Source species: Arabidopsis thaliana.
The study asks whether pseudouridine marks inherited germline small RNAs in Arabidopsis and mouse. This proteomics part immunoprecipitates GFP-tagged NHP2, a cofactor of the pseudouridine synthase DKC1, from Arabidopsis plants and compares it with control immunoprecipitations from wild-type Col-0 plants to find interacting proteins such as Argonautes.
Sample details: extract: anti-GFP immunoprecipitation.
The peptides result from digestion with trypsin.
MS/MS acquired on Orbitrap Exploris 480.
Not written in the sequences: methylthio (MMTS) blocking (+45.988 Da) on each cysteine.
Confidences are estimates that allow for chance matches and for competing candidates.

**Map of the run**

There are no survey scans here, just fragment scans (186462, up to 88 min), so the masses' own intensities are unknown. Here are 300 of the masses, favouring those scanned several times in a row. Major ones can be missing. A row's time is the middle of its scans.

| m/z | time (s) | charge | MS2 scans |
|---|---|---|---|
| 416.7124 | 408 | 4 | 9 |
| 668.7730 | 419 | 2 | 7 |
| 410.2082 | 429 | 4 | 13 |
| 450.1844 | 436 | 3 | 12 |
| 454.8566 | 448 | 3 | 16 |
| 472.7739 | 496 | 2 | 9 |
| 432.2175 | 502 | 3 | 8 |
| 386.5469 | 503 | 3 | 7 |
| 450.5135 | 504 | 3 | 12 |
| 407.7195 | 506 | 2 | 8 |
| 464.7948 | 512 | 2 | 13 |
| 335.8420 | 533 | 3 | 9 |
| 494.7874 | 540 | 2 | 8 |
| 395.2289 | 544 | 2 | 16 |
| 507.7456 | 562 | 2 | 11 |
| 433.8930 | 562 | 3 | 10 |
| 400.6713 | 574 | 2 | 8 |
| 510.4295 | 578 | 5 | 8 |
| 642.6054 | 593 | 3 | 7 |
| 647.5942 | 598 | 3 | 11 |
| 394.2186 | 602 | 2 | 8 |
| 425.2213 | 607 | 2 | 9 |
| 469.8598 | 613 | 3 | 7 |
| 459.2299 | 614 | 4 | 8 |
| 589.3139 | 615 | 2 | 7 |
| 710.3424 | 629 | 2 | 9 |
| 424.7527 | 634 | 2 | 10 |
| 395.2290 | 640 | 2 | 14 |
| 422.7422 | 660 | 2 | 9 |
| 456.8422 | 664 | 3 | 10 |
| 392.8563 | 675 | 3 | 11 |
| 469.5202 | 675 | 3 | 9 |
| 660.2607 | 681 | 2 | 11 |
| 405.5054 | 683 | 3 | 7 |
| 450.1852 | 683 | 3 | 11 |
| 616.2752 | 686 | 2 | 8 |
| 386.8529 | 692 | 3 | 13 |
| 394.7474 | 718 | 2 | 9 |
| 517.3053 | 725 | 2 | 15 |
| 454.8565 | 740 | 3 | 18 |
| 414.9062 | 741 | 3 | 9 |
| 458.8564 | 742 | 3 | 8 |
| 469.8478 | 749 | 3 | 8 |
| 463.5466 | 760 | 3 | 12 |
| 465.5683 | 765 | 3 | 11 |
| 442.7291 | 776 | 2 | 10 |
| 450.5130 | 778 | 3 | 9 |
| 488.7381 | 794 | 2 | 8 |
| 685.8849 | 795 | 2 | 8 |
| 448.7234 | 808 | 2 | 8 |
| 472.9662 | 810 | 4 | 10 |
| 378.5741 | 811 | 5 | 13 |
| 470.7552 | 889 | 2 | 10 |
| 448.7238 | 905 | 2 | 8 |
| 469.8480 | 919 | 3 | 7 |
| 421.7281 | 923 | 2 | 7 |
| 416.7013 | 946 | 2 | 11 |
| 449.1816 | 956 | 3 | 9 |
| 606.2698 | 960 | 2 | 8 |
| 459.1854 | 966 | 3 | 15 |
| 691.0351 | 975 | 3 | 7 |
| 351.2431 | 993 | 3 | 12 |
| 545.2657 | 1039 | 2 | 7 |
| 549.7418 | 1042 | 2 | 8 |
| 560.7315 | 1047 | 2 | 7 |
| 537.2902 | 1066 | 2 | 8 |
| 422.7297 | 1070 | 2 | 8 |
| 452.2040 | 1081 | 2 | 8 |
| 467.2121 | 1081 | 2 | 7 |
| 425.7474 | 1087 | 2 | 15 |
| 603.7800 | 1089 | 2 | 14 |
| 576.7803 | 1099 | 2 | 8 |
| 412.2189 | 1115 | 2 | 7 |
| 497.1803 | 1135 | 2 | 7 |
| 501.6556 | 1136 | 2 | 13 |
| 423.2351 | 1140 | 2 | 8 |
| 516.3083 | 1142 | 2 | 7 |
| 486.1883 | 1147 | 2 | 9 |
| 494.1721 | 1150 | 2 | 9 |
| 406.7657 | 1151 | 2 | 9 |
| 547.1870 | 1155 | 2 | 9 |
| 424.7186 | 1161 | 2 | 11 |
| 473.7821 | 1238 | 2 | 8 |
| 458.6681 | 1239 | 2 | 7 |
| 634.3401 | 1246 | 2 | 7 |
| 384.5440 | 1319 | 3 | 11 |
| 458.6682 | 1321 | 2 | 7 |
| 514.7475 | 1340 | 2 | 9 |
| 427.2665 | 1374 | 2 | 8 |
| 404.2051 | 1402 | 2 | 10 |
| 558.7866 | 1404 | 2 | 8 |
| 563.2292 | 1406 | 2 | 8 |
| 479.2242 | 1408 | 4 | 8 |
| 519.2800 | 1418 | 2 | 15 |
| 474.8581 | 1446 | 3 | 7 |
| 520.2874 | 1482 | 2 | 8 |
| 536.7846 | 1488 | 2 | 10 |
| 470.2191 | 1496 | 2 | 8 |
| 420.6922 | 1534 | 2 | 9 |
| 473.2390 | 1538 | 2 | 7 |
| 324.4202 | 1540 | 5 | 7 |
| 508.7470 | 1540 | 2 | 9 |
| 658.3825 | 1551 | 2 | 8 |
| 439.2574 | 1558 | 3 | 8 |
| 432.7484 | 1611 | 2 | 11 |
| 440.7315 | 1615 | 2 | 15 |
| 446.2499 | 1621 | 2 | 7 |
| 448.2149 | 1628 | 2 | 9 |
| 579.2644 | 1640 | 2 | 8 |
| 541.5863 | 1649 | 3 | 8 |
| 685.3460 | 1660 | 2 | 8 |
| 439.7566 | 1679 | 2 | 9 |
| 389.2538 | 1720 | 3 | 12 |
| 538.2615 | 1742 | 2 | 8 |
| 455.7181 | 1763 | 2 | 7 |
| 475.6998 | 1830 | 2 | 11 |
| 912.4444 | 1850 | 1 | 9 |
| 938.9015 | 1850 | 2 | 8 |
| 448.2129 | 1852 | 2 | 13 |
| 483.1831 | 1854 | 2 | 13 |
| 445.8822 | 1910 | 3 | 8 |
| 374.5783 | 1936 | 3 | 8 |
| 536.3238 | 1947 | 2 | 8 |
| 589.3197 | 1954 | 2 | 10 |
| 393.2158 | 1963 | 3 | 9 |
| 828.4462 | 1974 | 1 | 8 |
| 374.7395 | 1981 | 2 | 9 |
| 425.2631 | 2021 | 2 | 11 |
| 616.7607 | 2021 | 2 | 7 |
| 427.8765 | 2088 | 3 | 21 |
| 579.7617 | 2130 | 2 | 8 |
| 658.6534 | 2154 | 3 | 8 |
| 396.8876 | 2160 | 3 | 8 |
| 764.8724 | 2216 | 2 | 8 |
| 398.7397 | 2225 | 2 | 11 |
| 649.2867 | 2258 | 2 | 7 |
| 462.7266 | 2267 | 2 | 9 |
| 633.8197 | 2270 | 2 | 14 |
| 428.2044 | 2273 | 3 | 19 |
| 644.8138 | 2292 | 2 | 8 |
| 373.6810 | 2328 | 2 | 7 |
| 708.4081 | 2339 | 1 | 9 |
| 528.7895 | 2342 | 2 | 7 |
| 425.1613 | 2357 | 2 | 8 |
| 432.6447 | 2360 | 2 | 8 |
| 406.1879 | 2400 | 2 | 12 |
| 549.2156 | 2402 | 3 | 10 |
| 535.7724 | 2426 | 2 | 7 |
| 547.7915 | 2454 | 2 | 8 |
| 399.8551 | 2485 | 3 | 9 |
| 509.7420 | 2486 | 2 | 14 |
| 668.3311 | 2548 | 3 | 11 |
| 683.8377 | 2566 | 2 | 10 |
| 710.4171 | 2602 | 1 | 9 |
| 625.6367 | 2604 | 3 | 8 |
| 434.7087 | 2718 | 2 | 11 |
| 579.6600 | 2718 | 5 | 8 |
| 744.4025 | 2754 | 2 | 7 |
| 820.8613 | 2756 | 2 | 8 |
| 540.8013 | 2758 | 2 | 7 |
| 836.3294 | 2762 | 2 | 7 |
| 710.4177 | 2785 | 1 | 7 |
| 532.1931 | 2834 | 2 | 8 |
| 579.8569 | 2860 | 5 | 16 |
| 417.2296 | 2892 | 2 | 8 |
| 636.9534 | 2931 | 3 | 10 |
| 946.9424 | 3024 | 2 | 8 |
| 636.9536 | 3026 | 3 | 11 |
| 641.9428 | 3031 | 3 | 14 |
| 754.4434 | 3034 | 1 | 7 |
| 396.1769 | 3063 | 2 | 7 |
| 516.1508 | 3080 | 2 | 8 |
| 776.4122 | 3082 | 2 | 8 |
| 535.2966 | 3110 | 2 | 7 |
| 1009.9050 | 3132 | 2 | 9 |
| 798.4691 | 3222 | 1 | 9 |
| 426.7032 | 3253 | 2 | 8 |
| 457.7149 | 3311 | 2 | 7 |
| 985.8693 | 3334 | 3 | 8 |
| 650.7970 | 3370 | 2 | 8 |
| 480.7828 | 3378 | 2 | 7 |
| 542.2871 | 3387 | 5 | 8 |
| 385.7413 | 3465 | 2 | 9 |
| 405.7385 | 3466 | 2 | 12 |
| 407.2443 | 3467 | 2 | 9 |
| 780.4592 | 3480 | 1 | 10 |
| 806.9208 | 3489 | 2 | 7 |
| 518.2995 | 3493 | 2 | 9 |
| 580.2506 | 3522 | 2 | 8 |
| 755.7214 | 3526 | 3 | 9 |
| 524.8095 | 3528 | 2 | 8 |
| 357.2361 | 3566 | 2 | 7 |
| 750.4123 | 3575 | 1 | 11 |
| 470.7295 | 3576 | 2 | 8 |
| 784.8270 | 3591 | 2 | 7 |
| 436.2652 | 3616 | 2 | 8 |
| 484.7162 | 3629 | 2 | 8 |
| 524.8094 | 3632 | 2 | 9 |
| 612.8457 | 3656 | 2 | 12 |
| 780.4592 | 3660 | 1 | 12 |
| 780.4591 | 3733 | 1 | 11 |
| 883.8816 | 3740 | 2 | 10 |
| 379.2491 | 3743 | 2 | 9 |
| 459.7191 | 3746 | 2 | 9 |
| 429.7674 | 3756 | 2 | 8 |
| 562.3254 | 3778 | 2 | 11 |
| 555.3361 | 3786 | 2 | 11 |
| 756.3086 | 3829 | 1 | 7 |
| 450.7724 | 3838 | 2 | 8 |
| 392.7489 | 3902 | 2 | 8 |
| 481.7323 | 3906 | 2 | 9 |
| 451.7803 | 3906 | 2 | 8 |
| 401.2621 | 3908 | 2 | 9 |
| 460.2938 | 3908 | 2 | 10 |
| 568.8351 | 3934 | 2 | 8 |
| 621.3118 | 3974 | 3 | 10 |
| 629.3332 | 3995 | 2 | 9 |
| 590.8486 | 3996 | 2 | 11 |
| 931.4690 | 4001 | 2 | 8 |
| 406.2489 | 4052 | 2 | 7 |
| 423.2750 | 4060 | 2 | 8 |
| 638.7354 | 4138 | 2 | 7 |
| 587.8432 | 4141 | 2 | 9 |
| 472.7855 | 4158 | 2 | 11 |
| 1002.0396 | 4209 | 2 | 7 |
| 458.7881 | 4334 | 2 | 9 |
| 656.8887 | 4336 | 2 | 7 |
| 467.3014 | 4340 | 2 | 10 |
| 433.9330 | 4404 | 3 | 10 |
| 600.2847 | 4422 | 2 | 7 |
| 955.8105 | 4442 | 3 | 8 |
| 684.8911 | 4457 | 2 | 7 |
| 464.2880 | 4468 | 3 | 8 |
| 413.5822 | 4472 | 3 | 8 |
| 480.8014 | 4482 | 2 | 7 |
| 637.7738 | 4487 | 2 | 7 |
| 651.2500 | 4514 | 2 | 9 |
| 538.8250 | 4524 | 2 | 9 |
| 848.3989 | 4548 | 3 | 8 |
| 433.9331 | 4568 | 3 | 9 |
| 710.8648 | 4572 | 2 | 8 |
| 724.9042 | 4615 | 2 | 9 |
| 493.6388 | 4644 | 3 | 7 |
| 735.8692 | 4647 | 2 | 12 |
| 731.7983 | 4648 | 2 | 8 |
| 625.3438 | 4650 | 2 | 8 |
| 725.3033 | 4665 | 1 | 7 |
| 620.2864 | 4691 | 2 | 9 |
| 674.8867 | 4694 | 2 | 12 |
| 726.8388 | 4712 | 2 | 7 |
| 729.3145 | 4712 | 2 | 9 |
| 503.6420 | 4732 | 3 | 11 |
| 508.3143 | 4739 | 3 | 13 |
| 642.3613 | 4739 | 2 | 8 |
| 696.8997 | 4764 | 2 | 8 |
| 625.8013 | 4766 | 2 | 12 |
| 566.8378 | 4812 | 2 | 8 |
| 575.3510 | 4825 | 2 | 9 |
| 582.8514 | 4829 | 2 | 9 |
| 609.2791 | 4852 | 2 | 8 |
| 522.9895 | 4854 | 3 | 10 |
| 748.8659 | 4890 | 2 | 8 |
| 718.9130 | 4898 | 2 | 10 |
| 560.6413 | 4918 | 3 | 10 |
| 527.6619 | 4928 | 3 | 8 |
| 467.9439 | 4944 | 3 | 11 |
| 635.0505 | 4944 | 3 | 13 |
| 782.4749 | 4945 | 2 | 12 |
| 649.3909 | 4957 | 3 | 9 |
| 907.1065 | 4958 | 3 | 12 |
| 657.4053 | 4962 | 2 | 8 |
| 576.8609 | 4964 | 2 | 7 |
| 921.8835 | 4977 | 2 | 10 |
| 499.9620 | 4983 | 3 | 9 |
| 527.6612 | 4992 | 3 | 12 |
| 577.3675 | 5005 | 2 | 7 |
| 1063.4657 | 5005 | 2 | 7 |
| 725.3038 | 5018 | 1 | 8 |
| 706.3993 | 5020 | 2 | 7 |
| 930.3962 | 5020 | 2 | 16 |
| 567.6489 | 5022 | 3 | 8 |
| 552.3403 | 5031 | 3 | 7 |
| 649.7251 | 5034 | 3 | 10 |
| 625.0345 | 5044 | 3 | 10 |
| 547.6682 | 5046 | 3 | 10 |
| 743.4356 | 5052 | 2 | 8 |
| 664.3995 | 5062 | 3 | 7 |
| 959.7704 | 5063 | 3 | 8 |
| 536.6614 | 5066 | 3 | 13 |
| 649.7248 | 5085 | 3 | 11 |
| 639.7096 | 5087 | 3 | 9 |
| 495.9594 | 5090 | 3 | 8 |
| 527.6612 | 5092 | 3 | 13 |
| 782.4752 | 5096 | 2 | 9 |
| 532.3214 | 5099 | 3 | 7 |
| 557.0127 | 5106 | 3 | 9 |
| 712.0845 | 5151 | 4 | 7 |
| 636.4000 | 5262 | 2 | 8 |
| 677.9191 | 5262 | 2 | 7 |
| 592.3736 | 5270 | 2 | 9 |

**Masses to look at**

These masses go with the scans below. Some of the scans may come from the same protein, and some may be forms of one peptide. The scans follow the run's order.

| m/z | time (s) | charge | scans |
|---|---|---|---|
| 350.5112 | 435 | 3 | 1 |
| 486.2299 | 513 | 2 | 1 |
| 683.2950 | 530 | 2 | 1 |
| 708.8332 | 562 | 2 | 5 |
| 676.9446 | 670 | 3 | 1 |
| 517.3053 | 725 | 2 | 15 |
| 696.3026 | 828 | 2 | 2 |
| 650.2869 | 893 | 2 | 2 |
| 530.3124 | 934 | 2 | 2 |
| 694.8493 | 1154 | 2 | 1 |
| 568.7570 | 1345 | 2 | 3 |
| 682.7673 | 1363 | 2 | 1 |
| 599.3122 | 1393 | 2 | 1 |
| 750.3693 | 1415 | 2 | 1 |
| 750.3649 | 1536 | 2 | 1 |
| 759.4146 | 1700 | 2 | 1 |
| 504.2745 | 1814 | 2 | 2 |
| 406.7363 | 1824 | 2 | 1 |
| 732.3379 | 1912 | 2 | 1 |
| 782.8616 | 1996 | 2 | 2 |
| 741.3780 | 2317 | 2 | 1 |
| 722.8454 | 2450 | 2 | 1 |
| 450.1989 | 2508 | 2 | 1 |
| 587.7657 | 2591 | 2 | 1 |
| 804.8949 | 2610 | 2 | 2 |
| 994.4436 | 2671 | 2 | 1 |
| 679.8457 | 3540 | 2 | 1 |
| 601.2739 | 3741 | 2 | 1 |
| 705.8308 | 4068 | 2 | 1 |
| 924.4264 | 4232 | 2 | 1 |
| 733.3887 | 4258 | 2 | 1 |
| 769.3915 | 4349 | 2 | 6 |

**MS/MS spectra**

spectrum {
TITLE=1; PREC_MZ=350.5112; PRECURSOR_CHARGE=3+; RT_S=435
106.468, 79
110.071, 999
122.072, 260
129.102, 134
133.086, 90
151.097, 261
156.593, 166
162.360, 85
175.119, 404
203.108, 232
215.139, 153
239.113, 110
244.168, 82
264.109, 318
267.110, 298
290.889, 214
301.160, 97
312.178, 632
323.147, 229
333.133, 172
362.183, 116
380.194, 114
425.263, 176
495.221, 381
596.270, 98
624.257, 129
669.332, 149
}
Peptide call: HEIDELHR at M+1 (prob. 99%)
From: Pinin/SDK/MemA protein domain-containing protein (At1g15200, A0A654E9Y9)
Peak annotations: {"175.12": "y_1", "312.18": "y_2", "156.59": "y_2(2+)", "425.26": "y_3", "669.33": "y_5", "267.11": "b_2", "380.19": "b_3", "495.22": "b_4", "624.26": "b_5", "362.18": "b_3-H2O", "239.11": "a_2", "596.27": "a_5", "110.07": "immonium H"}

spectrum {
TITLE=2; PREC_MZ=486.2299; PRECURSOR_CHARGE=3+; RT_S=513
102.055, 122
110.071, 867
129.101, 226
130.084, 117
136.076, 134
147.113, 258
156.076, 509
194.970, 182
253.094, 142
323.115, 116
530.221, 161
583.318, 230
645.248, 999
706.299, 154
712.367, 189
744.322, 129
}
Peptide call: RDEEDVEADHLK at M+1 (prob. 90%)
From: Ubiquitin carboxyl-terminal hydrolase 26 (AT9943_LOCUS13164, A0A7G2ESJ4)
Peak annotations: {"147.11": "y_1", "583.32": "y_5", "712.37": "y_6", "530.22": "b_4", "645.25": "b_5", "744.32": "b_6", "129.10": "y_1-H2O", "130.08": "y_1-NH3", "253.09": "internal-DH", "102.06": "immonium E", "110.07": "immonium H"}

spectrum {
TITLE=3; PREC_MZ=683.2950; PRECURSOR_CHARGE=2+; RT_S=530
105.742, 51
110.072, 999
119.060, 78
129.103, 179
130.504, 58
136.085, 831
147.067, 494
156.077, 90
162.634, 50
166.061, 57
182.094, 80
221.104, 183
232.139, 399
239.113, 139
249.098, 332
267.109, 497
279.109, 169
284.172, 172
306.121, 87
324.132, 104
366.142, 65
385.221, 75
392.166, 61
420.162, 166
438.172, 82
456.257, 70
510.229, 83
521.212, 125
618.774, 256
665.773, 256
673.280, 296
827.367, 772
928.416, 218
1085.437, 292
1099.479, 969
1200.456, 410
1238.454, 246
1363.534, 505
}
Peptide call: EHGNTPGYYDGR (prob. 99%)
From: Ribulose bisphosphate carboxylase small subunit 2B, chloroplastic (RBCS-2B, P10797) (or a close relative)
Peak annotations: {"232.14": "y_2", "510.23": "y_4", "827.37": "y_7", "928.42": "y_8", "1099.48": "y_10", "618.77": "y_11(2+)", "267.11": "b_2", "324.13": "b_3", "438.17": "b_4", "249.10": "b_2-H2O", "306.12": "b_3-H2O", "420.16": "b_4-H2O", "521.21": "b_5-H2O", "239.11": "a_2", "110.07": "immonium H"}

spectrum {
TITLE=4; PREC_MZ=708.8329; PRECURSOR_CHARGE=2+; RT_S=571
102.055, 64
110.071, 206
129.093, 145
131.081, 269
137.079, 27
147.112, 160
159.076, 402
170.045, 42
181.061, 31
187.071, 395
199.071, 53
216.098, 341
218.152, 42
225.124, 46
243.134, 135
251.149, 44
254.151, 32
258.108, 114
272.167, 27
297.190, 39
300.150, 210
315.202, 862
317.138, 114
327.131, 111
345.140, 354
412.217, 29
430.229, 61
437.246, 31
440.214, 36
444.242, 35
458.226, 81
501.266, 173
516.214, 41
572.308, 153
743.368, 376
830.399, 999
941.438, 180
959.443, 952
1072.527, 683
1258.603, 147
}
Peptide call: SAGELESGNAGEPAK (prob. 99%)
From: Ribulose bisphosphate carboxylase/oxygenase activase, chloroplastic (RCA, P10896)
Peak annotations: {"147.11": "y_1", "218.15": "y_2", "315.20": "y_3", "444.24": "y_4", "501.27": "y_5", "572.31": "y_6", "743.37": "y_8", "830.40": "y_9", "959.44": "y_10", "1072.53": "y_11", "1258.60": "y_13", "159.08": "b_2", "216.10": "b_3", "345.14": "b_4", "458.23": "b_5", "297.19": "y_3-H2O", "941.44": "y_10-H2O", "327.13": "b_4-H2O", "440.21": "b_5-H2O", "131.08": "a_2", "430.23": "a_5", "187.07": "internal-GE", "225.12": "internal-EL-H2O", "243.13": "internal-EL", "258.11": "internal-AGE", "102.06": "immonium E"}

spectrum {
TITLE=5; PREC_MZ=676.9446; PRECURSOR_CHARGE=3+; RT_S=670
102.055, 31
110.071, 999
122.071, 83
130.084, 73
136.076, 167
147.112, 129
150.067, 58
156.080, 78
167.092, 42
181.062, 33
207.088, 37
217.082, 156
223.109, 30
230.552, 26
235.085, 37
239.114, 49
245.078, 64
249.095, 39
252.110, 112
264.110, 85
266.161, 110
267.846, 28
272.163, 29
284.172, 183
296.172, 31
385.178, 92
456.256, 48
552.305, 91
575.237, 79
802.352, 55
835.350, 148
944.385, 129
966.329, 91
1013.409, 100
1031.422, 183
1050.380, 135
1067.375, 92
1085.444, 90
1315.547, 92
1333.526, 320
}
Peptide call: DEYERHNSYTCEATHK (prob. 90%)
Peak annotations: {"147.11": "y_1", "284.17": "y_2", "456.26": "y_4", "835.35": "y_7", "1085.44": "y_9", "245.08": "b_2", "944.39": "b_7", "1031.42": "b_8", "130.08": "y_1-NH3", "266.16": "y_2-H2O", "802.35": "y_13-H2O(2+)", "1013.41": "b_8-H2O", "217.08": "a_2", "239.11": "internal-TH", "252.11": "internal-HN", "102.06": "immonium E", "110.07": "immonium H", "136.08": "immonium Y"}

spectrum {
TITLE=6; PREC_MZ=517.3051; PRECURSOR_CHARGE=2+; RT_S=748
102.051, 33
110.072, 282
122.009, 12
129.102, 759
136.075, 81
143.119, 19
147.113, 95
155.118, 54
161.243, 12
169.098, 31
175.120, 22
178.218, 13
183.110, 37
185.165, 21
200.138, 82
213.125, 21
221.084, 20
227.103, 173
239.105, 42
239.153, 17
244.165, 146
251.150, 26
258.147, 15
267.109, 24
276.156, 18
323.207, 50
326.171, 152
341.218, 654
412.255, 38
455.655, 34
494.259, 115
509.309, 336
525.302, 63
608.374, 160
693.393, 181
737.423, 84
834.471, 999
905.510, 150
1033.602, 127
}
Peptide call: KAPEVPAPPK (prob. 99%)
From: Uncharacterized protein (C24_LOCUS8809, A0A5S9X1G7)
Peak annotations: {"147.11": "y_1", "244.17": "y_2", "341.22": "y_3", "412.26": "y_4", "509.31": "y_5", "608.37": "y_6", "737.42": "y_7", "834.47": "y_8", "905.51": "y_9", "200.14": "b_2", "525.30": "b_5", "693.39": "b_7", "129.10": "y_1-H2O", "323.21": "y_3-H2O", "183.11": "b_2-NH3", "1033.60": "parent", "169.10": "internal-AP", "227.10": "internal-PE", "326.17": "internal-PEV", "494.26": "internal-PEVPA"}

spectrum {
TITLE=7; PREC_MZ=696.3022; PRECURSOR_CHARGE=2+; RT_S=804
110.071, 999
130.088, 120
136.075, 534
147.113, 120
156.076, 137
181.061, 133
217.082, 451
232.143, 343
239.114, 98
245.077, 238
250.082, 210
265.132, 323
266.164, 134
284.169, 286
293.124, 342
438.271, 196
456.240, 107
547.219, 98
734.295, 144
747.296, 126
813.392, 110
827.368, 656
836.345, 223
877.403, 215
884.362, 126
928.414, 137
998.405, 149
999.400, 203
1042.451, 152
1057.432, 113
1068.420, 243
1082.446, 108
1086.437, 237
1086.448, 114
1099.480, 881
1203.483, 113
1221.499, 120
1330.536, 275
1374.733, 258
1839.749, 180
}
Peptide call: [Delta:H(2)C(2)]-EHGNTPGYYDGR (prob. 35%)
From: Ribulose bisphosphate carboxylase small subunit 2B, chloroplastic (RBCS-2B, P10797) (or a close relative), if the peptide is right
Peak annotations: {"232.14": "y_2", "827.37": "y_7", "928.41": "y_8", "1042.45": "y_9", "1099.48": "y_10", "293.12": "b_2", "1082.45": "y_10-NH3", "265.13": "a_2", "110.07": "immonium H", "136.08": "immonium Y"}

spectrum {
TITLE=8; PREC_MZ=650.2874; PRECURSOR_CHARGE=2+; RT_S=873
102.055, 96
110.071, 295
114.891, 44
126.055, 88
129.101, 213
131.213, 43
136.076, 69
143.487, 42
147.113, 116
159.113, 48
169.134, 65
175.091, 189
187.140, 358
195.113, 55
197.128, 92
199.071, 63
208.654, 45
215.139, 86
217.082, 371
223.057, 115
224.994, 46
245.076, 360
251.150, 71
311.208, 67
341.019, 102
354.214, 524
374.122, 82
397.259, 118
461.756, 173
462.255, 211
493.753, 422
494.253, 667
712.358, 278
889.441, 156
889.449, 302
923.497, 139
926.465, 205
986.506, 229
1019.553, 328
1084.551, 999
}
Peptide call: DEEDVEADHLK (prob. 99%)
From: Ubiquitin carboxyl-terminal hydrolase 26 (AT9943_LOCUS13164, A0A7G2ESJ4)
Peak annotations: {"147.11": "y_1", "397.26": "y_3", "712.36": "y_6", "926.47": "y_8", "245.08": "b_2", "374.12": "b_3", "129.10": "y_1-H2O", "217.08": "a_2", "102.06": "immonium E", "110.07": "immonium H"}

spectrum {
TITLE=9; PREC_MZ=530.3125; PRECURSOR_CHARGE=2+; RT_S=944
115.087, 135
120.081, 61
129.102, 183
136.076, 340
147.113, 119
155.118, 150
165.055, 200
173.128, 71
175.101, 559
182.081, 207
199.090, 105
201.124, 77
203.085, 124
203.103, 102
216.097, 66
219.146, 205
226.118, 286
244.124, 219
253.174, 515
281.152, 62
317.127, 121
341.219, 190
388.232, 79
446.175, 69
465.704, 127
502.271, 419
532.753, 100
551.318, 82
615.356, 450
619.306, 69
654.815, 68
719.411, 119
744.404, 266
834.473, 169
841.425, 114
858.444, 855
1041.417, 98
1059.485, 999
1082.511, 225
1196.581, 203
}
Peptide call: unidentified

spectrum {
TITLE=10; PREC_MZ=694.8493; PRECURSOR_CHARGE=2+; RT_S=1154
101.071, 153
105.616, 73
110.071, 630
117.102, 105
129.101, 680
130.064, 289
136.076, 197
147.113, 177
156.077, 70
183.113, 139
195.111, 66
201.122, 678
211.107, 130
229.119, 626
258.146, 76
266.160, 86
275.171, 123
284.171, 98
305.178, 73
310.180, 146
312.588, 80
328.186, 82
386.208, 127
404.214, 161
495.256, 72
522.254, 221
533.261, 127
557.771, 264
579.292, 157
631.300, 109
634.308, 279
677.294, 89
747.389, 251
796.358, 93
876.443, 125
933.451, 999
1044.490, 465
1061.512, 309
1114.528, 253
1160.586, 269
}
Peptide call: EVVQGELTEEQK (prob. 99%)
From: Pre-mRNA-processing factor 17 (Q9XIJ3)
Peak annotations: {"147.11": "y_1", "275.17": "y_2", "404.21": "y_3", "533.26": "y_4", "634.31": "y_5", "747.39": "y_6", "876.44": "y_7", "933.45": "y_8", "1061.51": "y_9", "1160.59": "y_10", "229.12": "b_2", "328.19": "b_3", "1114.53": "b_10", "129.10": "y_1-H2O", "258.15": "y_2-NH3", "386.21": "y_3-H2O", "1044.49": "y_9-NH3", "522.25": "y_9-H2O(2+)", "211.11": "b_2-H2O", "310.18": "b_3-H2O", "495.26": "b_5-H2O", "201.12": "a_2", "101.07": "immonium Q"}

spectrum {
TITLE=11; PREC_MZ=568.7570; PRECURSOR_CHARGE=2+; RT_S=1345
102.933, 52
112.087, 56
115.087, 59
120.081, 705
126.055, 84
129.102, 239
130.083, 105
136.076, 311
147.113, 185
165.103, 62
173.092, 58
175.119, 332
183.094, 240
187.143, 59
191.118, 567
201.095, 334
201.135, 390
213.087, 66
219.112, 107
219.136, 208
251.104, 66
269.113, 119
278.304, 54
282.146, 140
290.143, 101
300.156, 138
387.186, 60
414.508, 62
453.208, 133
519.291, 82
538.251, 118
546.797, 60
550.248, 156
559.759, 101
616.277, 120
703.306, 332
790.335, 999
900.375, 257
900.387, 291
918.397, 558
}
Peptide call: AFQSSYYDR (prob. 90%)
From: Aquaporin PIP2-2 (PIP2-2, P43287)
Peak annotations: {"175.12": "y_1", "290.14": "y_2", "453.21": "y_3", "616.28": "y_4", "703.31": "y_5", "790.34": "y_6", "918.40": "y_7", "219.11": "b_2", "900.39": "y_7-H2O", "191.12": "a_2", "251.10": "internal-SY", "112.09": "immonium R-NH3", "120.08": "immonium F", "136.08": "immonium Y"}

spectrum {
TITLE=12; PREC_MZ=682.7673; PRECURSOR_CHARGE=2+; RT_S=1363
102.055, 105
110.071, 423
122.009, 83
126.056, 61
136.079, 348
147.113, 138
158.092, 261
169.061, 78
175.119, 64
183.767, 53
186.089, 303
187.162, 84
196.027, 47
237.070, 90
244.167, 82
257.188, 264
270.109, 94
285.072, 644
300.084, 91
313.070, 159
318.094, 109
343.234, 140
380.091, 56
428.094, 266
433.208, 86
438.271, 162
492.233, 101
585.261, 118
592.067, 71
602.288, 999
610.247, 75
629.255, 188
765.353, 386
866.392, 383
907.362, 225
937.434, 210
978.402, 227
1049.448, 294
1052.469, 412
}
Peptide call: CYDATYPSENR (prob. 99%)
From: Protein virilizer homolog (VIR, F4J8G7)
Peak annotations: {"175.12": "y_1", "602.29": "y_5", "765.35": "y_6", "866.39": "y_7", "937.43": "y_8", "1052.47": "y_9", "313.07": "b_2", "428.09": "b_3", "158.09": "y_1-NH3", "585.26": "y_5-NH3", "122.01": "a_1", "285.07": "a_2", "433.21": "internal-ATYP", "102.06": "immonium E", "136.08": "immonium Y"}

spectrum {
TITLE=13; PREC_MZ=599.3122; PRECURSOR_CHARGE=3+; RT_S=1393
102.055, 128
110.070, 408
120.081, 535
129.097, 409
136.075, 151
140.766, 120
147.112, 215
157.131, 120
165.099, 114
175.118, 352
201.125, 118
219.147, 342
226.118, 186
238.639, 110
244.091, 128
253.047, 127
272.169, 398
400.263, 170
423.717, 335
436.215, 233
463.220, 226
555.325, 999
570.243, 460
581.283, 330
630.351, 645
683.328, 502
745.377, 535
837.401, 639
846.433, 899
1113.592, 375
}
Peptide call: [Delta:H(2)C(2)]-KGENDLPGLTDTEKPR (prob. 80%)
From: Small ribosomal subunit protein eS6z (RPS6A, O48549), if the peptide is right
Peak annotations: {"175.12": "y_1", "272.17": "y_2", "400.26": "y_3", "630.35": "y_5", "745.38": "y_6", "846.43": "y_7", "423.72": "y_7(2+)", "1113.59": "y_10", "570.24": "b_5", "683.33": "b_6", "837.40": "b_8", "244.09": "internal-EN", "102.06": "immonium E"}

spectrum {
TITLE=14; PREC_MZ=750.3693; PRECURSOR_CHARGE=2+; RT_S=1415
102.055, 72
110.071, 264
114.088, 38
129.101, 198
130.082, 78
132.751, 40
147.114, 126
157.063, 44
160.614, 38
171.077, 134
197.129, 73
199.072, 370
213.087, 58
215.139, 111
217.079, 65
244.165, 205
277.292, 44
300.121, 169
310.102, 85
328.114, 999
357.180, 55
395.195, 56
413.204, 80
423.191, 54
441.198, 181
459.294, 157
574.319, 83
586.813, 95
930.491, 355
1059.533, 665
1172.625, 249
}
Peptide call: [Delta:H(2)C(2)]-DGEIEDQLDSKPK (prob. 85%)
From: Splicing factor U2af large subunit A (U2AF65A, O23212)
Peak annotations: {"147.11": "y_1", "244.17": "y_2", "459.29": "y_4", "574.32": "y_5", "930.49": "y_8", "1059.53": "y_9", "1172.63": "y_10", "586.81": "y_10(2+)", "199.07": "b_2", "328.11": "b_3", "441.20": "b_4", "129.10": "y_1-H2O", "310.10": "b_3-H2O", "423.19": "b_4-H2O", "171.08": "a_2", "300.12": "a_3", "413.20": "a_4", "357.18": "internal-DQL", "102.06": "immonium E"}

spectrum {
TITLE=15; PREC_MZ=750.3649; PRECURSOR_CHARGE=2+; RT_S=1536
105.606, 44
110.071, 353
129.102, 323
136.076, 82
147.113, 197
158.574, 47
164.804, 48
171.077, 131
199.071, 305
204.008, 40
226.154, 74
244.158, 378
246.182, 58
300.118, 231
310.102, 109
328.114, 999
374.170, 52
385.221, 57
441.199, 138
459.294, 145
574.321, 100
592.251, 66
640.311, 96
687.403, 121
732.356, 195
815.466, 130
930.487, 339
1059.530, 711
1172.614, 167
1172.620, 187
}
The same precursor as scan 14, but 2 min later. Shared peaks include scan 14's b_3, b_4, y_1, y_4, y_5, y_8, y_9 and y_10.
Peptide call: [Delta:H(2)C(2)]-DGEIEDQLDSKPK (prob. 85%)
From: Splicing factor U2af large subunit A (U2AF65A, O23212)
Peak annotations: {"147.11": "y_1", "459.29": "y_4", "574.32": "y_5", "687.40": "y_6", "815.47": "y_7", "930.49": "y_8", "1059.53": "y_9", "1172.61": "y_10", "199.07": "b_2", "328.11": "b_3", "441.20": "b_4", "129.10": "y_1-H2O", "226.15": "y_2-H2O", "310.10": "b_3-H2O", "171.08": "a_2", "300.12": "a_3"}

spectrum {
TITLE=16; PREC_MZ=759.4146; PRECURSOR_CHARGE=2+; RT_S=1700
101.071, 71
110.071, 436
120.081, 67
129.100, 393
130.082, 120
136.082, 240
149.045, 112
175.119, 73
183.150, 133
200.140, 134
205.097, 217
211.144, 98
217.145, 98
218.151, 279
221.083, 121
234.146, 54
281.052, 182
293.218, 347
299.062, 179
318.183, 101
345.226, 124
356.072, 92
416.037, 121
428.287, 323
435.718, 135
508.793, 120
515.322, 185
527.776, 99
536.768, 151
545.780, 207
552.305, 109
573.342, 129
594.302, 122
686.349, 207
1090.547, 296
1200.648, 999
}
Peptide call: FGLPSHNHLSPIAK (prob. 99%)
From: ABC transporter F family member 4 (ABCF4, Q9M1H3)
Peak annotations: {"218.15": "y_2", "428.29": "y_4", "515.32": "y_5", "508.79": "y_9(2+)", "552.31": "y_10(2+)", "1200.65": "y_11", "205.10": "b_2", "318.18": "b_3", "1090.55": "b_10", "545.78": "b_10(2+)", "594.30": "b_11(2+)", "200.14": "y_2-H2O", "536.77": "b_10-H2O(2+)", "183.15": "internal-LP-CO", "211.14": "internal-LP", "110.07": "immonium H", "120.08": "immonium F"}

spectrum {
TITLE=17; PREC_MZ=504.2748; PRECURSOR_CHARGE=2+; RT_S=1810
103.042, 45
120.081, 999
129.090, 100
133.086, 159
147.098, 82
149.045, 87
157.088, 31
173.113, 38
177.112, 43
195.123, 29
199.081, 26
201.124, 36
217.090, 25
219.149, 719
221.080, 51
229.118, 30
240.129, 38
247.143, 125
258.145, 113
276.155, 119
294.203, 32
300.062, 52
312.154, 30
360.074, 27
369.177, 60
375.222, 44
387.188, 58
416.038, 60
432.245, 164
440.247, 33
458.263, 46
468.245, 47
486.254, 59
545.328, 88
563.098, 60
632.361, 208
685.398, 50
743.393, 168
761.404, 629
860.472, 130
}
Peptide call: FVESLGVEK (prob. 99%)
From: Ribulose bisphosphate carboxylase/oxygenase activase, chloroplastic (RCA, P10896)
Peak annotations: {"276.16": "y_2", "375.22": "y_3", "432.25": "y_4", "545.33": "y_5", "632.36": "y_6", "761.40": "y_7", "860.47": "y_8", "247.14": "b_2", "258.15": "y_2-H2O", "743.39": "y_7-H2O", "219.15": "a_2", "201.12": "internal-SL", "229.12": "internal-VE", "387.19": "internal-ESLG", "120.08": "immonium F"}

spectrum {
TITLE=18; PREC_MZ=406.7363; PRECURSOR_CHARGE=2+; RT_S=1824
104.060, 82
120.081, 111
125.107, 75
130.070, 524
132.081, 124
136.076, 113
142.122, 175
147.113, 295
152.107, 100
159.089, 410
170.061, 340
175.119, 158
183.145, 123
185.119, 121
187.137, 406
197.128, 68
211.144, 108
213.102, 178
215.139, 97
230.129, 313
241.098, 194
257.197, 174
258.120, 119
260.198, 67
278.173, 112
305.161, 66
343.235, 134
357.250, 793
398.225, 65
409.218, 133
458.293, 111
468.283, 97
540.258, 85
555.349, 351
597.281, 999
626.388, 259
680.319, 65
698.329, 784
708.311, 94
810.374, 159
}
Peptide call: WAPTPLK (prob. 99%)
From: Uncharacterized protein (C24_LOCUS8809, A0A5S9X1G7)
Peak annotations: {"147.11": "y_1", "260.20": "y_2", "357.25": "y_3", "458.29": "y_4", "555.35": "y_5", "278.17": "y_5(2+)", "626.39": "y_6", "258.12": "b_2", "230.13": "a_2", "398.23": "parent-NH3(2+)", "159.09": "immonium W"}

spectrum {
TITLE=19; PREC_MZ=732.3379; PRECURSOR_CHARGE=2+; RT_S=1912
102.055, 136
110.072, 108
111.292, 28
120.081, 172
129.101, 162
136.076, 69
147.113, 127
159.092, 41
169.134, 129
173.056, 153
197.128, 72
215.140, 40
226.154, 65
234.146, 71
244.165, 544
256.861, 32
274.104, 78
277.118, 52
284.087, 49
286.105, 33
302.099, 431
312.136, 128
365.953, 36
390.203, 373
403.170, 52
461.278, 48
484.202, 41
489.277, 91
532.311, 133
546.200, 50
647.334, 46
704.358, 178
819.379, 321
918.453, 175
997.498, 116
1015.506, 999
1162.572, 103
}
Peptide call: DGEFPVDGN[Deamidated]GTQVK (prob. 98%)
From: Pinin/SDK/MemA protein domain-containing protein (At1g15200, A0A654E9Y9)
Peak annotations: {"147.11": "y_1", "532.31": "y_5", "647.33": "y_6", "704.36": "y_7", "819.38": "y_8", "918.45": "y_9", "1015.51": "y_10", "1162.57": "y_11", "173.06": "b_2", "302.10": "b_3", "129.10": "y_1-H2O", "997.50": "y_10-H2O", "284.09": "b_3-H2O", "274.10": "a_3", "169.13": "internal-PV-CO", "197.13": "internal-PV", "277.12": "internal-EF", "484.20": "internal-PVDGN[Deamidated]", "102.06": "immonium E", "120.08": "immonium F"}

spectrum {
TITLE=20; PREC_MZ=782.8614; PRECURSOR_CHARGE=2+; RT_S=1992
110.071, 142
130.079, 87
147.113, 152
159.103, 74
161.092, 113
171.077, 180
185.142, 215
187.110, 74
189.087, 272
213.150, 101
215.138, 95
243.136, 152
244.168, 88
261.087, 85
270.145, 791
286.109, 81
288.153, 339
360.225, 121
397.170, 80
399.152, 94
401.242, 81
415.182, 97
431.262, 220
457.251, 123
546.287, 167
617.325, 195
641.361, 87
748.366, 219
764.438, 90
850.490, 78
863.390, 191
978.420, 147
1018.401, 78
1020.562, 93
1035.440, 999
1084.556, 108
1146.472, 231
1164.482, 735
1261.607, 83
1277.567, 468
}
Peptide call: TSVLEGDDMADANVK (prob. 99%)
From: ABC transporter F family member 4 (ABCF4, Q9M1H3)
Peak annotations: {"147.11": "y_1", "360.23": "y_3", "431.26": "y_4", "546.29": "y_5", "617.33": "y_6", "748.37": "y_7", "863.39": "y_8", "978.42": "y_9", "1035.44": "y_10", "1164.48": "y_11", "1277.57": "y_12", "189.09": "b_2", "288.15": "b_3", "401.24": "b_4", "1146.47": "y_11-H2O", "171.08": "b_2-H2O", "270.15": "b_3-H2O", "161.09": "a_2", "215.14": "internal-LE-CO", "243.14": "internal-LE", "415.18": "internal-LEGD"}

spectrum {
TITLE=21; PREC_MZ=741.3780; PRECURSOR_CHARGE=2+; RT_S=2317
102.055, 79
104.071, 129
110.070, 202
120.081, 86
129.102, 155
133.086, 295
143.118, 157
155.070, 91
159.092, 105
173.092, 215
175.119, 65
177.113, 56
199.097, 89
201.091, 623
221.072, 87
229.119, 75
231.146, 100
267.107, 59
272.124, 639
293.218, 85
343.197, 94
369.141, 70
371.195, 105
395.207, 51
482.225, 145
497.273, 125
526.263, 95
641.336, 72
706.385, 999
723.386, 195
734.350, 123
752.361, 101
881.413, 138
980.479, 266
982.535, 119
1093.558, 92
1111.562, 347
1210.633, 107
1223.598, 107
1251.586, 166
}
Peptide call: AEAVEEDIKHEVL (prob. 99%)
From: Pinin/SDK/MemA protein domain-containing protein (At1g15200, A0A654E9Y9)
Peak annotations: {"497.27": "y_4", "1111.56": "y_9", "1210.63": "y_10", "641.34": "y_11(2+)", "272.12": "b_3", "371.20": "b_4", "1251.59": "b_11", "1093.56": "y_9-H2O", "482.23": "b_5-H2O", "173.09": "a_2", "343.20": "a_4", "1223.60": "a_11", "395.21": "internal-KHE", "102.06": "immonium E", "110.07": "immonium H"}

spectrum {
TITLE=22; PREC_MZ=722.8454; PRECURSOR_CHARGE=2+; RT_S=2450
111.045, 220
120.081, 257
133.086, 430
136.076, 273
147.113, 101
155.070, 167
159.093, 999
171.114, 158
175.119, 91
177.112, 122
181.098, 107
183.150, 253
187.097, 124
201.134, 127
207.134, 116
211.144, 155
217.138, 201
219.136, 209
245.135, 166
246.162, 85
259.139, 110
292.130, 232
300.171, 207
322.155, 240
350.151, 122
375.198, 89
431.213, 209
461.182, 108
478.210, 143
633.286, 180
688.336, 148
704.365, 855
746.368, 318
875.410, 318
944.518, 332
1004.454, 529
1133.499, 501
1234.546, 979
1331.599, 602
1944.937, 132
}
Peptide call: LPTEEELEEEAR (prob. 99%)
From: 25S rRNA (cytosine-C(5))-methyltransferase NOP2A (NOP2A, Q9FG73)
Peak annotations: {"175.12": "y_1", "375.20": "y_3", "633.29": "y_5", "746.37": "y_6", "875.41": "y_7", "1004.45": "y_8", "1133.50": "y_9", "1234.55": "y_10", "1331.60": "y_11", "211.14": "b_2", "183.15": "a_2"}

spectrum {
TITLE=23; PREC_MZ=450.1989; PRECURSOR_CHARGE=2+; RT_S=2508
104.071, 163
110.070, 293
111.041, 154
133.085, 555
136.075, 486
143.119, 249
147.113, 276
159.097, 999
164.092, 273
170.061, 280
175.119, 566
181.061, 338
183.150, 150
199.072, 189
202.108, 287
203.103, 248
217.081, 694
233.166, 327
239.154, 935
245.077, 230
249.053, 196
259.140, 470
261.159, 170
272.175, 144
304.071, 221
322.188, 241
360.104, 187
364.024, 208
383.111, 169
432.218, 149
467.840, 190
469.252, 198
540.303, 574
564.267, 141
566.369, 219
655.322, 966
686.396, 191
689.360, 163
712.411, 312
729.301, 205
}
Peptide call: DEDAFFR (prob. 99%)
From: L-ascorbate peroxidase 3 (APX3, Q42564)
Peak annotations: {"175.12": "y_1", "322.19": "y_2", "469.25": "y_3", "655.32": "y_5", "245.08": "b_2", "360.10": "b_3", "217.08": "a_2"}

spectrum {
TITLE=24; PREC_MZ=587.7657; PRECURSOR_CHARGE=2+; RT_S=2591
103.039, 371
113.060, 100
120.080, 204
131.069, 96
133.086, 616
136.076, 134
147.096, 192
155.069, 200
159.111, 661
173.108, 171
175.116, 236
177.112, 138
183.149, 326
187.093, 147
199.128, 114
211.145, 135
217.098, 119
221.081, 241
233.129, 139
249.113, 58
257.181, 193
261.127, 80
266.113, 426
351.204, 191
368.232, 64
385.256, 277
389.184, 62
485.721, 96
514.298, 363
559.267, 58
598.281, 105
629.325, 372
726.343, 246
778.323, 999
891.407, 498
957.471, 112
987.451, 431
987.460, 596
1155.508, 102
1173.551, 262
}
Peptide call: EGPLCDEPIR (prob. 99%)
From: 110 kDa U5 small nuclear ribonucleoprotein component CLO (CLO, Q9LNC5) (or a close relative)
Peak annotations: {"385.26": "y_3", "514.30": "y_4", "629.33": "y_5", "778.32": "y_6", "891.41": "y_7", "368.23": "y_3-NH3", "266.11": "b_3-H2O"}

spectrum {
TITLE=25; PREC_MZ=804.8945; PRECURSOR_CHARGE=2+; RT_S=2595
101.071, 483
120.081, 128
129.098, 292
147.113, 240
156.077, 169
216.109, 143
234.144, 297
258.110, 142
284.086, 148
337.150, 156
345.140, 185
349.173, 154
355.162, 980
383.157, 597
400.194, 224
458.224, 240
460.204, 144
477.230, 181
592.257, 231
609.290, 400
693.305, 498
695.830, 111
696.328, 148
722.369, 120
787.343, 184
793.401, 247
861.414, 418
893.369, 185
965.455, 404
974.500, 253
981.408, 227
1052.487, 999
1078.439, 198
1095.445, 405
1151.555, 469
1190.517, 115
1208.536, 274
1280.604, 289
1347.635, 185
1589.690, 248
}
Peptide call: ISQEVSGDALGEEFK (prob. 50%); LSQEVSGDALGEEFK (prob. 50%)
These differ only by I and L, which have the same mass.
From: Small ribosomal subunit protein eS6z (RPS6A, O48549) (or a close relative)
Peak annotations, assuming the first: {"147.11": "y_1", "609.29": "y_5", "722.37": "y_6", "793.40": "y_7", "965.46": "y_9", "1052.49": "y_10", "1151.56": "y_11", "1280.60": "y_12", "458.22": "b_4", "592.26": "y_5-NH3", "695.83": "y_13-H2O(2+)", "345.14": "internal-SQE", "101.07": "immonium Q", "120.08": "immonium F", "696.33": "y_13-H2O(2+)+i"}

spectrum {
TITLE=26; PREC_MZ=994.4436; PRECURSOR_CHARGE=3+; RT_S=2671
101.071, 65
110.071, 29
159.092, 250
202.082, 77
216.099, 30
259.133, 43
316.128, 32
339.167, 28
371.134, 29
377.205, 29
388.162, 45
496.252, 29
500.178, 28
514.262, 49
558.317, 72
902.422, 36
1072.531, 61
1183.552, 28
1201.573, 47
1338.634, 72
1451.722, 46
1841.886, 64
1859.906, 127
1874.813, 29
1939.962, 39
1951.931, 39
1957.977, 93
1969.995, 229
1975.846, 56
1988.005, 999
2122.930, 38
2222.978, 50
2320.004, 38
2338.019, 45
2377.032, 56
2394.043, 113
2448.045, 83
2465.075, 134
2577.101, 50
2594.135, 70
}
Peptide call: ETWQQGN[Deamidated]TFTCSVLHEGLHNHHTEK at M+1 (prob. 50%); ETWQQGNTFTCSVLHEGLHNHHTEK at M+2 (prob. 15%); ETWQQ[Deamidated]GNTFTCSVLHEGLHNHHTEK at M+1 (prob. 15%); ETWQ[Deamidated]QGNTFTCSVLHEGLHNHHTEK at M+1 (prob. 10%)
The extra dalton could be deamidation or an isotope peak.
Peak annotations, assuming the first: {"377.21": "y_3", "514.26": "y_4", "902.42": "y_7", "1072.53": "y_9", "1201.57": "y_10", "1338.63": "y_11", "1451.72": "y_12", "259.13": "y_2-NH3", "496.25": "y_4-H2O", "1183.55": "y_10-H2O", "101.07": "immonium Q", "110.07": "immonium H", "159.09": "immonium W"}

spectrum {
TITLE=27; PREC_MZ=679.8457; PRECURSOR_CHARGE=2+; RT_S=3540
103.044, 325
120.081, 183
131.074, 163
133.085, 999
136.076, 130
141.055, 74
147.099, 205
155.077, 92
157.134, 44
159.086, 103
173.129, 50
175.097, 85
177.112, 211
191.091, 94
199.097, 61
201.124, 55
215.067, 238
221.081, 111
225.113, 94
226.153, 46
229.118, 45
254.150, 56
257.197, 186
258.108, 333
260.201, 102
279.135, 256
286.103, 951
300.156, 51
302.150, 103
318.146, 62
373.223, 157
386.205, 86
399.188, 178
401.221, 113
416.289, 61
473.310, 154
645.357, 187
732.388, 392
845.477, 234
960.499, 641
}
Peptide call: [Acetyl]-GDAIDLSGDGGVLK (prob. 99%)
From: Peptidyl-prolyl cis-trans isomerase FKBP20-1 (FKBP20-1, Q9M2S7)
Peak annotations: {"260.20": "y_2", "416.29": "y_4", "473.31": "y_5", "645.36": "y_7", "732.39": "y_8", "845.48": "y_9", "960.50": "y_10", "215.07": "b_2", "286.10": "b_3", "399.19": "b_4", "258.11": "a_3", "173.13": "internal-LS-CO", "201.12": "internal-LS", "229.12": "internal-ID", "300.16": "internal-DAI"}

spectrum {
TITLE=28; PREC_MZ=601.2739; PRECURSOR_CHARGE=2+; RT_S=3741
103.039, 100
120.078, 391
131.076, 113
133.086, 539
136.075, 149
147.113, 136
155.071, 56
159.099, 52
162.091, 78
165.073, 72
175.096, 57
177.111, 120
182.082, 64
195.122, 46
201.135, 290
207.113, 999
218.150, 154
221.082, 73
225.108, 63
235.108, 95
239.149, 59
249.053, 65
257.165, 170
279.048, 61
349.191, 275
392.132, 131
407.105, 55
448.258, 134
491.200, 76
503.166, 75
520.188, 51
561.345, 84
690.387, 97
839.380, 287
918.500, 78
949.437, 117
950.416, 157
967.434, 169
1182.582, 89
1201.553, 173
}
Peptide call: SFQCELVMAK (prob. 99%)
From: Ribulose bisphosphate carboxylase/oxygenase activase, chloroplastic (RCA, P10896)
Peak annotations: {"147.11": "y_1", "218.15": "y_2", "349.19": "y_3", "448.26": "y_4", "561.35": "y_5", "690.39": "y_6", "839.38": "y_7", "967.43": "y_8", "235.11": "b_2", "949.44": "y_8-H2O", "950.42": "y_8-NH3", "207.11": "a_2", "279.05": "internal-CE", "392.13": "internal-CEL", "407.11": "internal-QCE", "491.20": "internal-CELV", "520.19": "internal-QCEL", "120.08": "immonium F"}

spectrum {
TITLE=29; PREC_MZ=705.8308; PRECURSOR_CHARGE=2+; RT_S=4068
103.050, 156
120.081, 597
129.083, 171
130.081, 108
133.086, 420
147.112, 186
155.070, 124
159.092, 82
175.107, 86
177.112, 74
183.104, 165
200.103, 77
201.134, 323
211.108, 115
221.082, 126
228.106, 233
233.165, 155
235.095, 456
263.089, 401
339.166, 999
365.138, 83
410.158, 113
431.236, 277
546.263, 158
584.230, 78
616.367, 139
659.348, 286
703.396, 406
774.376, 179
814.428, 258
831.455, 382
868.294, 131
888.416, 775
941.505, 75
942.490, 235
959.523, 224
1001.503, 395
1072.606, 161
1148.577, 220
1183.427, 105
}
Peptide call: CLFINDLDAGAGR (prob. 99%)
From: Ribulose bisphosphate carboxylase/oxygenase activase, chloroplastic (RCA, P10896)
Peak annotations: {"431.24": "y_5", "546.26": "y_6", "659.35": "y_7", "774.38": "y_8", "888.42": "y_9", "1001.50": "y_10", "1148.58": "y_11", "263.09": "b_2", "410.16": "b_3", "235.10": "a_2", "200.10": "internal-AGA", "120.08": "immonium F"}

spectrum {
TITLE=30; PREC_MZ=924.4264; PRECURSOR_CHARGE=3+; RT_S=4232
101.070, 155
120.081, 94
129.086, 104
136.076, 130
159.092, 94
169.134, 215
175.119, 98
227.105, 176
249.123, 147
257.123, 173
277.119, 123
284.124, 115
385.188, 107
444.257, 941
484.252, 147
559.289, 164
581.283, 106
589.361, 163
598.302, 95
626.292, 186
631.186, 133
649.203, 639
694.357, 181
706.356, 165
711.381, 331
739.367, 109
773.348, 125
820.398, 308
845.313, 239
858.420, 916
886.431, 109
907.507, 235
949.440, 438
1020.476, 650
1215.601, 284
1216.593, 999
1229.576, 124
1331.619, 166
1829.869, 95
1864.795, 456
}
Peptide call: GAQQVNLPVPEGCTDPVAENFDPTAR (prob. 99%)
From: Ribulose bisphosphate carboxylase/oxygenase activase, chloroplastic (RCA, P10896)
Peak annotations: {"175.12": "y_1", "444.26": "y_4", "559.29": "y_5", "706.36": "y_6", "820.40": "y_7", "949.44": "y_8", "1020.48": "y_9", "1216.59": "y_11", "1331.62": "y_12", "1864.80": "y_17", "257.12": "b_3", "385.19": "b_4", "484.25": "b_5", "598.30": "b_6", "711.38": "b_7", "907.51": "b_9", "694.36": "b_7-NH3", "101.07": "a_2", "227.11": "internal-PE", "284.12": "internal-PEG", "120.08": "immonium F"}

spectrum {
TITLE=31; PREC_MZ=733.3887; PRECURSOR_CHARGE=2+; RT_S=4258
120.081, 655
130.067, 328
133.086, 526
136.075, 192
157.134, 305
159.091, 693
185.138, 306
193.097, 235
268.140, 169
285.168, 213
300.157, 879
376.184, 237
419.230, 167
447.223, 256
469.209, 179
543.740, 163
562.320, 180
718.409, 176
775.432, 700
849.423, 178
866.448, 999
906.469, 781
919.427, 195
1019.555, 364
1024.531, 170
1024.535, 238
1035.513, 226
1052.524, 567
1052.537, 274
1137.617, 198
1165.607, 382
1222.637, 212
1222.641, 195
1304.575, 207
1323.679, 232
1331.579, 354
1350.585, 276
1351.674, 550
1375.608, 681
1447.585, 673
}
Peptide call: ALDFLMGGVSAAVSK (prob. 90%)
From: ADP,ATP carrier protein 1, mitochondrial (AAC1, P31167)
Peak annotations: {"562.32": "y_6", "718.41": "y_8", "775.43": "y_9", "906.47": "y_10", "1019.56": "y_11", "300.16": "b_3", "447.22": "b_4", "157.13": "a_2", "419.23": "a_4", "376.18": "internal-LDF", "120.08": "immonium F"}

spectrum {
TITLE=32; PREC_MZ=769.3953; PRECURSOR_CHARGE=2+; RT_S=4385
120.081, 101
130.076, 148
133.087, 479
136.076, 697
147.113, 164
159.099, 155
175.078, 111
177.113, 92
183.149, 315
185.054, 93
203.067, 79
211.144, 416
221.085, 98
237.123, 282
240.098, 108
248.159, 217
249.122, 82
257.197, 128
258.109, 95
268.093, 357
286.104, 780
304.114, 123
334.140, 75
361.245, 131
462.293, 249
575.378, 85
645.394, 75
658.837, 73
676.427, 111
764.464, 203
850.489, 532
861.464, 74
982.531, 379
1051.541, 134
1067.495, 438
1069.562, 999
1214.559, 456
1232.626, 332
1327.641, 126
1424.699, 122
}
Peptide call: LPLFGCTDSAQVLK (prob. 90%)
From: Ribulose bisphosphate carboxylase small subunit 2B, chloroplastic (RBCS-2B, P10797) (or a close relative)
Peak annotations: {"147.11": "y_1", "645.39": "y_6", "861.46": "y_8", "1067.50": "y_10", "1214.56": "y_11", "1327.64": "y_12", "1424.70": "y_13", "211.14": "b_2", "183.15": "a_2", "120.08": "immonium F"}
Apparently also in the isolation window: DSTYSMSSTLTLTK (2+), giving b_2 203.07, y_2 248.16, b_3 304.11, y_3 361.25, y_4 462.29, y_5 575.38, y_6 676.43, y_8 850.49

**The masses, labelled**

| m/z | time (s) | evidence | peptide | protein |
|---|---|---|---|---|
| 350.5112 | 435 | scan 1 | HEIDELHR at M+1 | Pinin/SDK/MemA protein domain-containing protein (A0A654E9Y9) |
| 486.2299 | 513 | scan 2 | RDEEDVEADHLK at M+1 | Ubiquitin carboxyl-terminal hydrolase 26 (A0A7G2ESJ4) |
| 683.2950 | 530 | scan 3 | EHGNTPGYYDGR | RBCS-2B (or a close relative) |
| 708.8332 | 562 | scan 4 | SAGELESGNAGEPAK | RCA |
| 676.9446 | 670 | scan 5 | DEYERHNSYTCEATHK | - |
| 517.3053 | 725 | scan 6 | KAPEVPAPPK | Uncharacterized protein (A0A5S9X1G7) |
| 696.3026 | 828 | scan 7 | [Delta:H(2)C(2)]-EHGNTPGYYDGR (only a guess) | RBCS-2B (or a close relative), if the peptide is right |
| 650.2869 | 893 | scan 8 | DEEDVEADHLK | Ubiquitin carboxyl-terminal hydrolase 26 (A0A7G2ESJ4) |
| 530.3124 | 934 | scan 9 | unknown | - |
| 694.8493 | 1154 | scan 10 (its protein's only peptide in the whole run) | EVVQGELTEEQK | Pre-mRNA-processing factor 17 (Q9XIJ3) (rests on one peptide) |
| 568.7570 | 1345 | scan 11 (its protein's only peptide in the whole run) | AFQSSYYDR | PIP2-2 (rests on one peptide) |
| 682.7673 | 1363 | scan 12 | CYDATYPSENR | VIR |
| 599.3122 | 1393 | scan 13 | [Delta:H(2)C(2)]-KGENDLPGLTDTEKPR (uncertain) | RPS6A, if the peptide is right |
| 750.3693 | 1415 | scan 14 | [Delta:H(2)C(2)]-DGEIEDQLDSKPK | U2AF65A |
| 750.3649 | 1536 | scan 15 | [Delta:H(2)C(2)]-DGEIEDQLDSKPK | U2AF65A |
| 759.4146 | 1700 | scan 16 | FGLPSHNHLSPIAK | ABCF4 |
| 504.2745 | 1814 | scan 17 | FVESLGVEK | RCA |
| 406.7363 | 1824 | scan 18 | WAPTPLK | Uncharacterized protein (A0A5S9X1G7) |
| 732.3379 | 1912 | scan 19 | DGEFPVDGN[Deamidated]GTQVK | Pinin/SDK/MemA protein domain-containing protein (A0A654E9Y9) |
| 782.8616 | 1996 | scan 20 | TSVLEGDDMADANVK | ABCF4 |
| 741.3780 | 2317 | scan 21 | AEAVEEDIKHEVL | Pinin/SDK/MemA protein domain-containing protein (A0A654E9Y9) |
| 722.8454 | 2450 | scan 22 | LPTEEELEEEAR | NOP2A |
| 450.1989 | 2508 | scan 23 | DEDAFFR | APX3 |
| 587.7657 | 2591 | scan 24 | EGPLCDEPIR | CLO (or a close relative) |
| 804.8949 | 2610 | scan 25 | ISQEVSGDALGEEFK (I or L uncertain) | RPS6A (or a close relative) |
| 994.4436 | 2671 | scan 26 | ETWQQGN[Deamidated]TFTCSVLHEGLHNHHTEK at M+1 (uncertain) | - |
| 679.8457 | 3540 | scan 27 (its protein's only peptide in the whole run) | [Acetyl]-GDAIDLSGDGGVLK | FKBP20-1 (rests on one peptide) |
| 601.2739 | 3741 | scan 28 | SFQCELVMAK | RCA |
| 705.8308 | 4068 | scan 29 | CLFINDLDAGAGR | RCA |
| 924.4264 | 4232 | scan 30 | GAQQVNLPVPEGCTDPVAENFDPTAR | RCA |
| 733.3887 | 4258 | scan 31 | ALDFLMGGVSAAVSK | AAC1 |
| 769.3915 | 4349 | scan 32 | LPLFGCTDSAQVLK | RBCS-2B (or a close relative) |

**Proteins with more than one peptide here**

- Scans 1, 19 and 21: 3 peptides of Pinin/SDK/MemA protein domain-containing protein (At1g15200, A0A654E9Y9). These scans cover residues 15-22, 89-102 and 458-470 of its 470 residues.
- Scans 2 and 8: 2 peptides of Ubiquitin carboxyl-terminal hydrolase 26 (AT9943_LOCUS13164, A0A7G2ESJ4). These scans cover residues 370-381 of its 1658 residues.
- Scans 3 and 32: 2 peptides of Ribulose bisphosphate carboxylase small subunit 2B, chloroplastic (RBCS-2B, P10797). These scans cover residues 109-120 and 127-140 of its 181 residues. Each could also come from a close relative. Scan 7 may belong here too.
- Scans 4, 17, 28, 29 and 30: 5 peptides of Ribulose bisphosphate carboxylase/oxygenase activase, chloroplastic (RCA, P10896). These scans cover residues 172-181, 190-204, 224-236, 360-368 and 439-464 of its 474 residues.
- Scans 6 and 18: 2 peptides of Uncharacterized protein (C24_LOCUS8809, A0A5S9X1G7). These scans cover residues 58-64 and 143-152 of its 318 residues.
- Scans 16 and 20: 2 peptides of ABC transporter F family member 4 (ABCF4, Q9M1H3). These scans cover residues 147-161 and 606-619 of its 723 residues.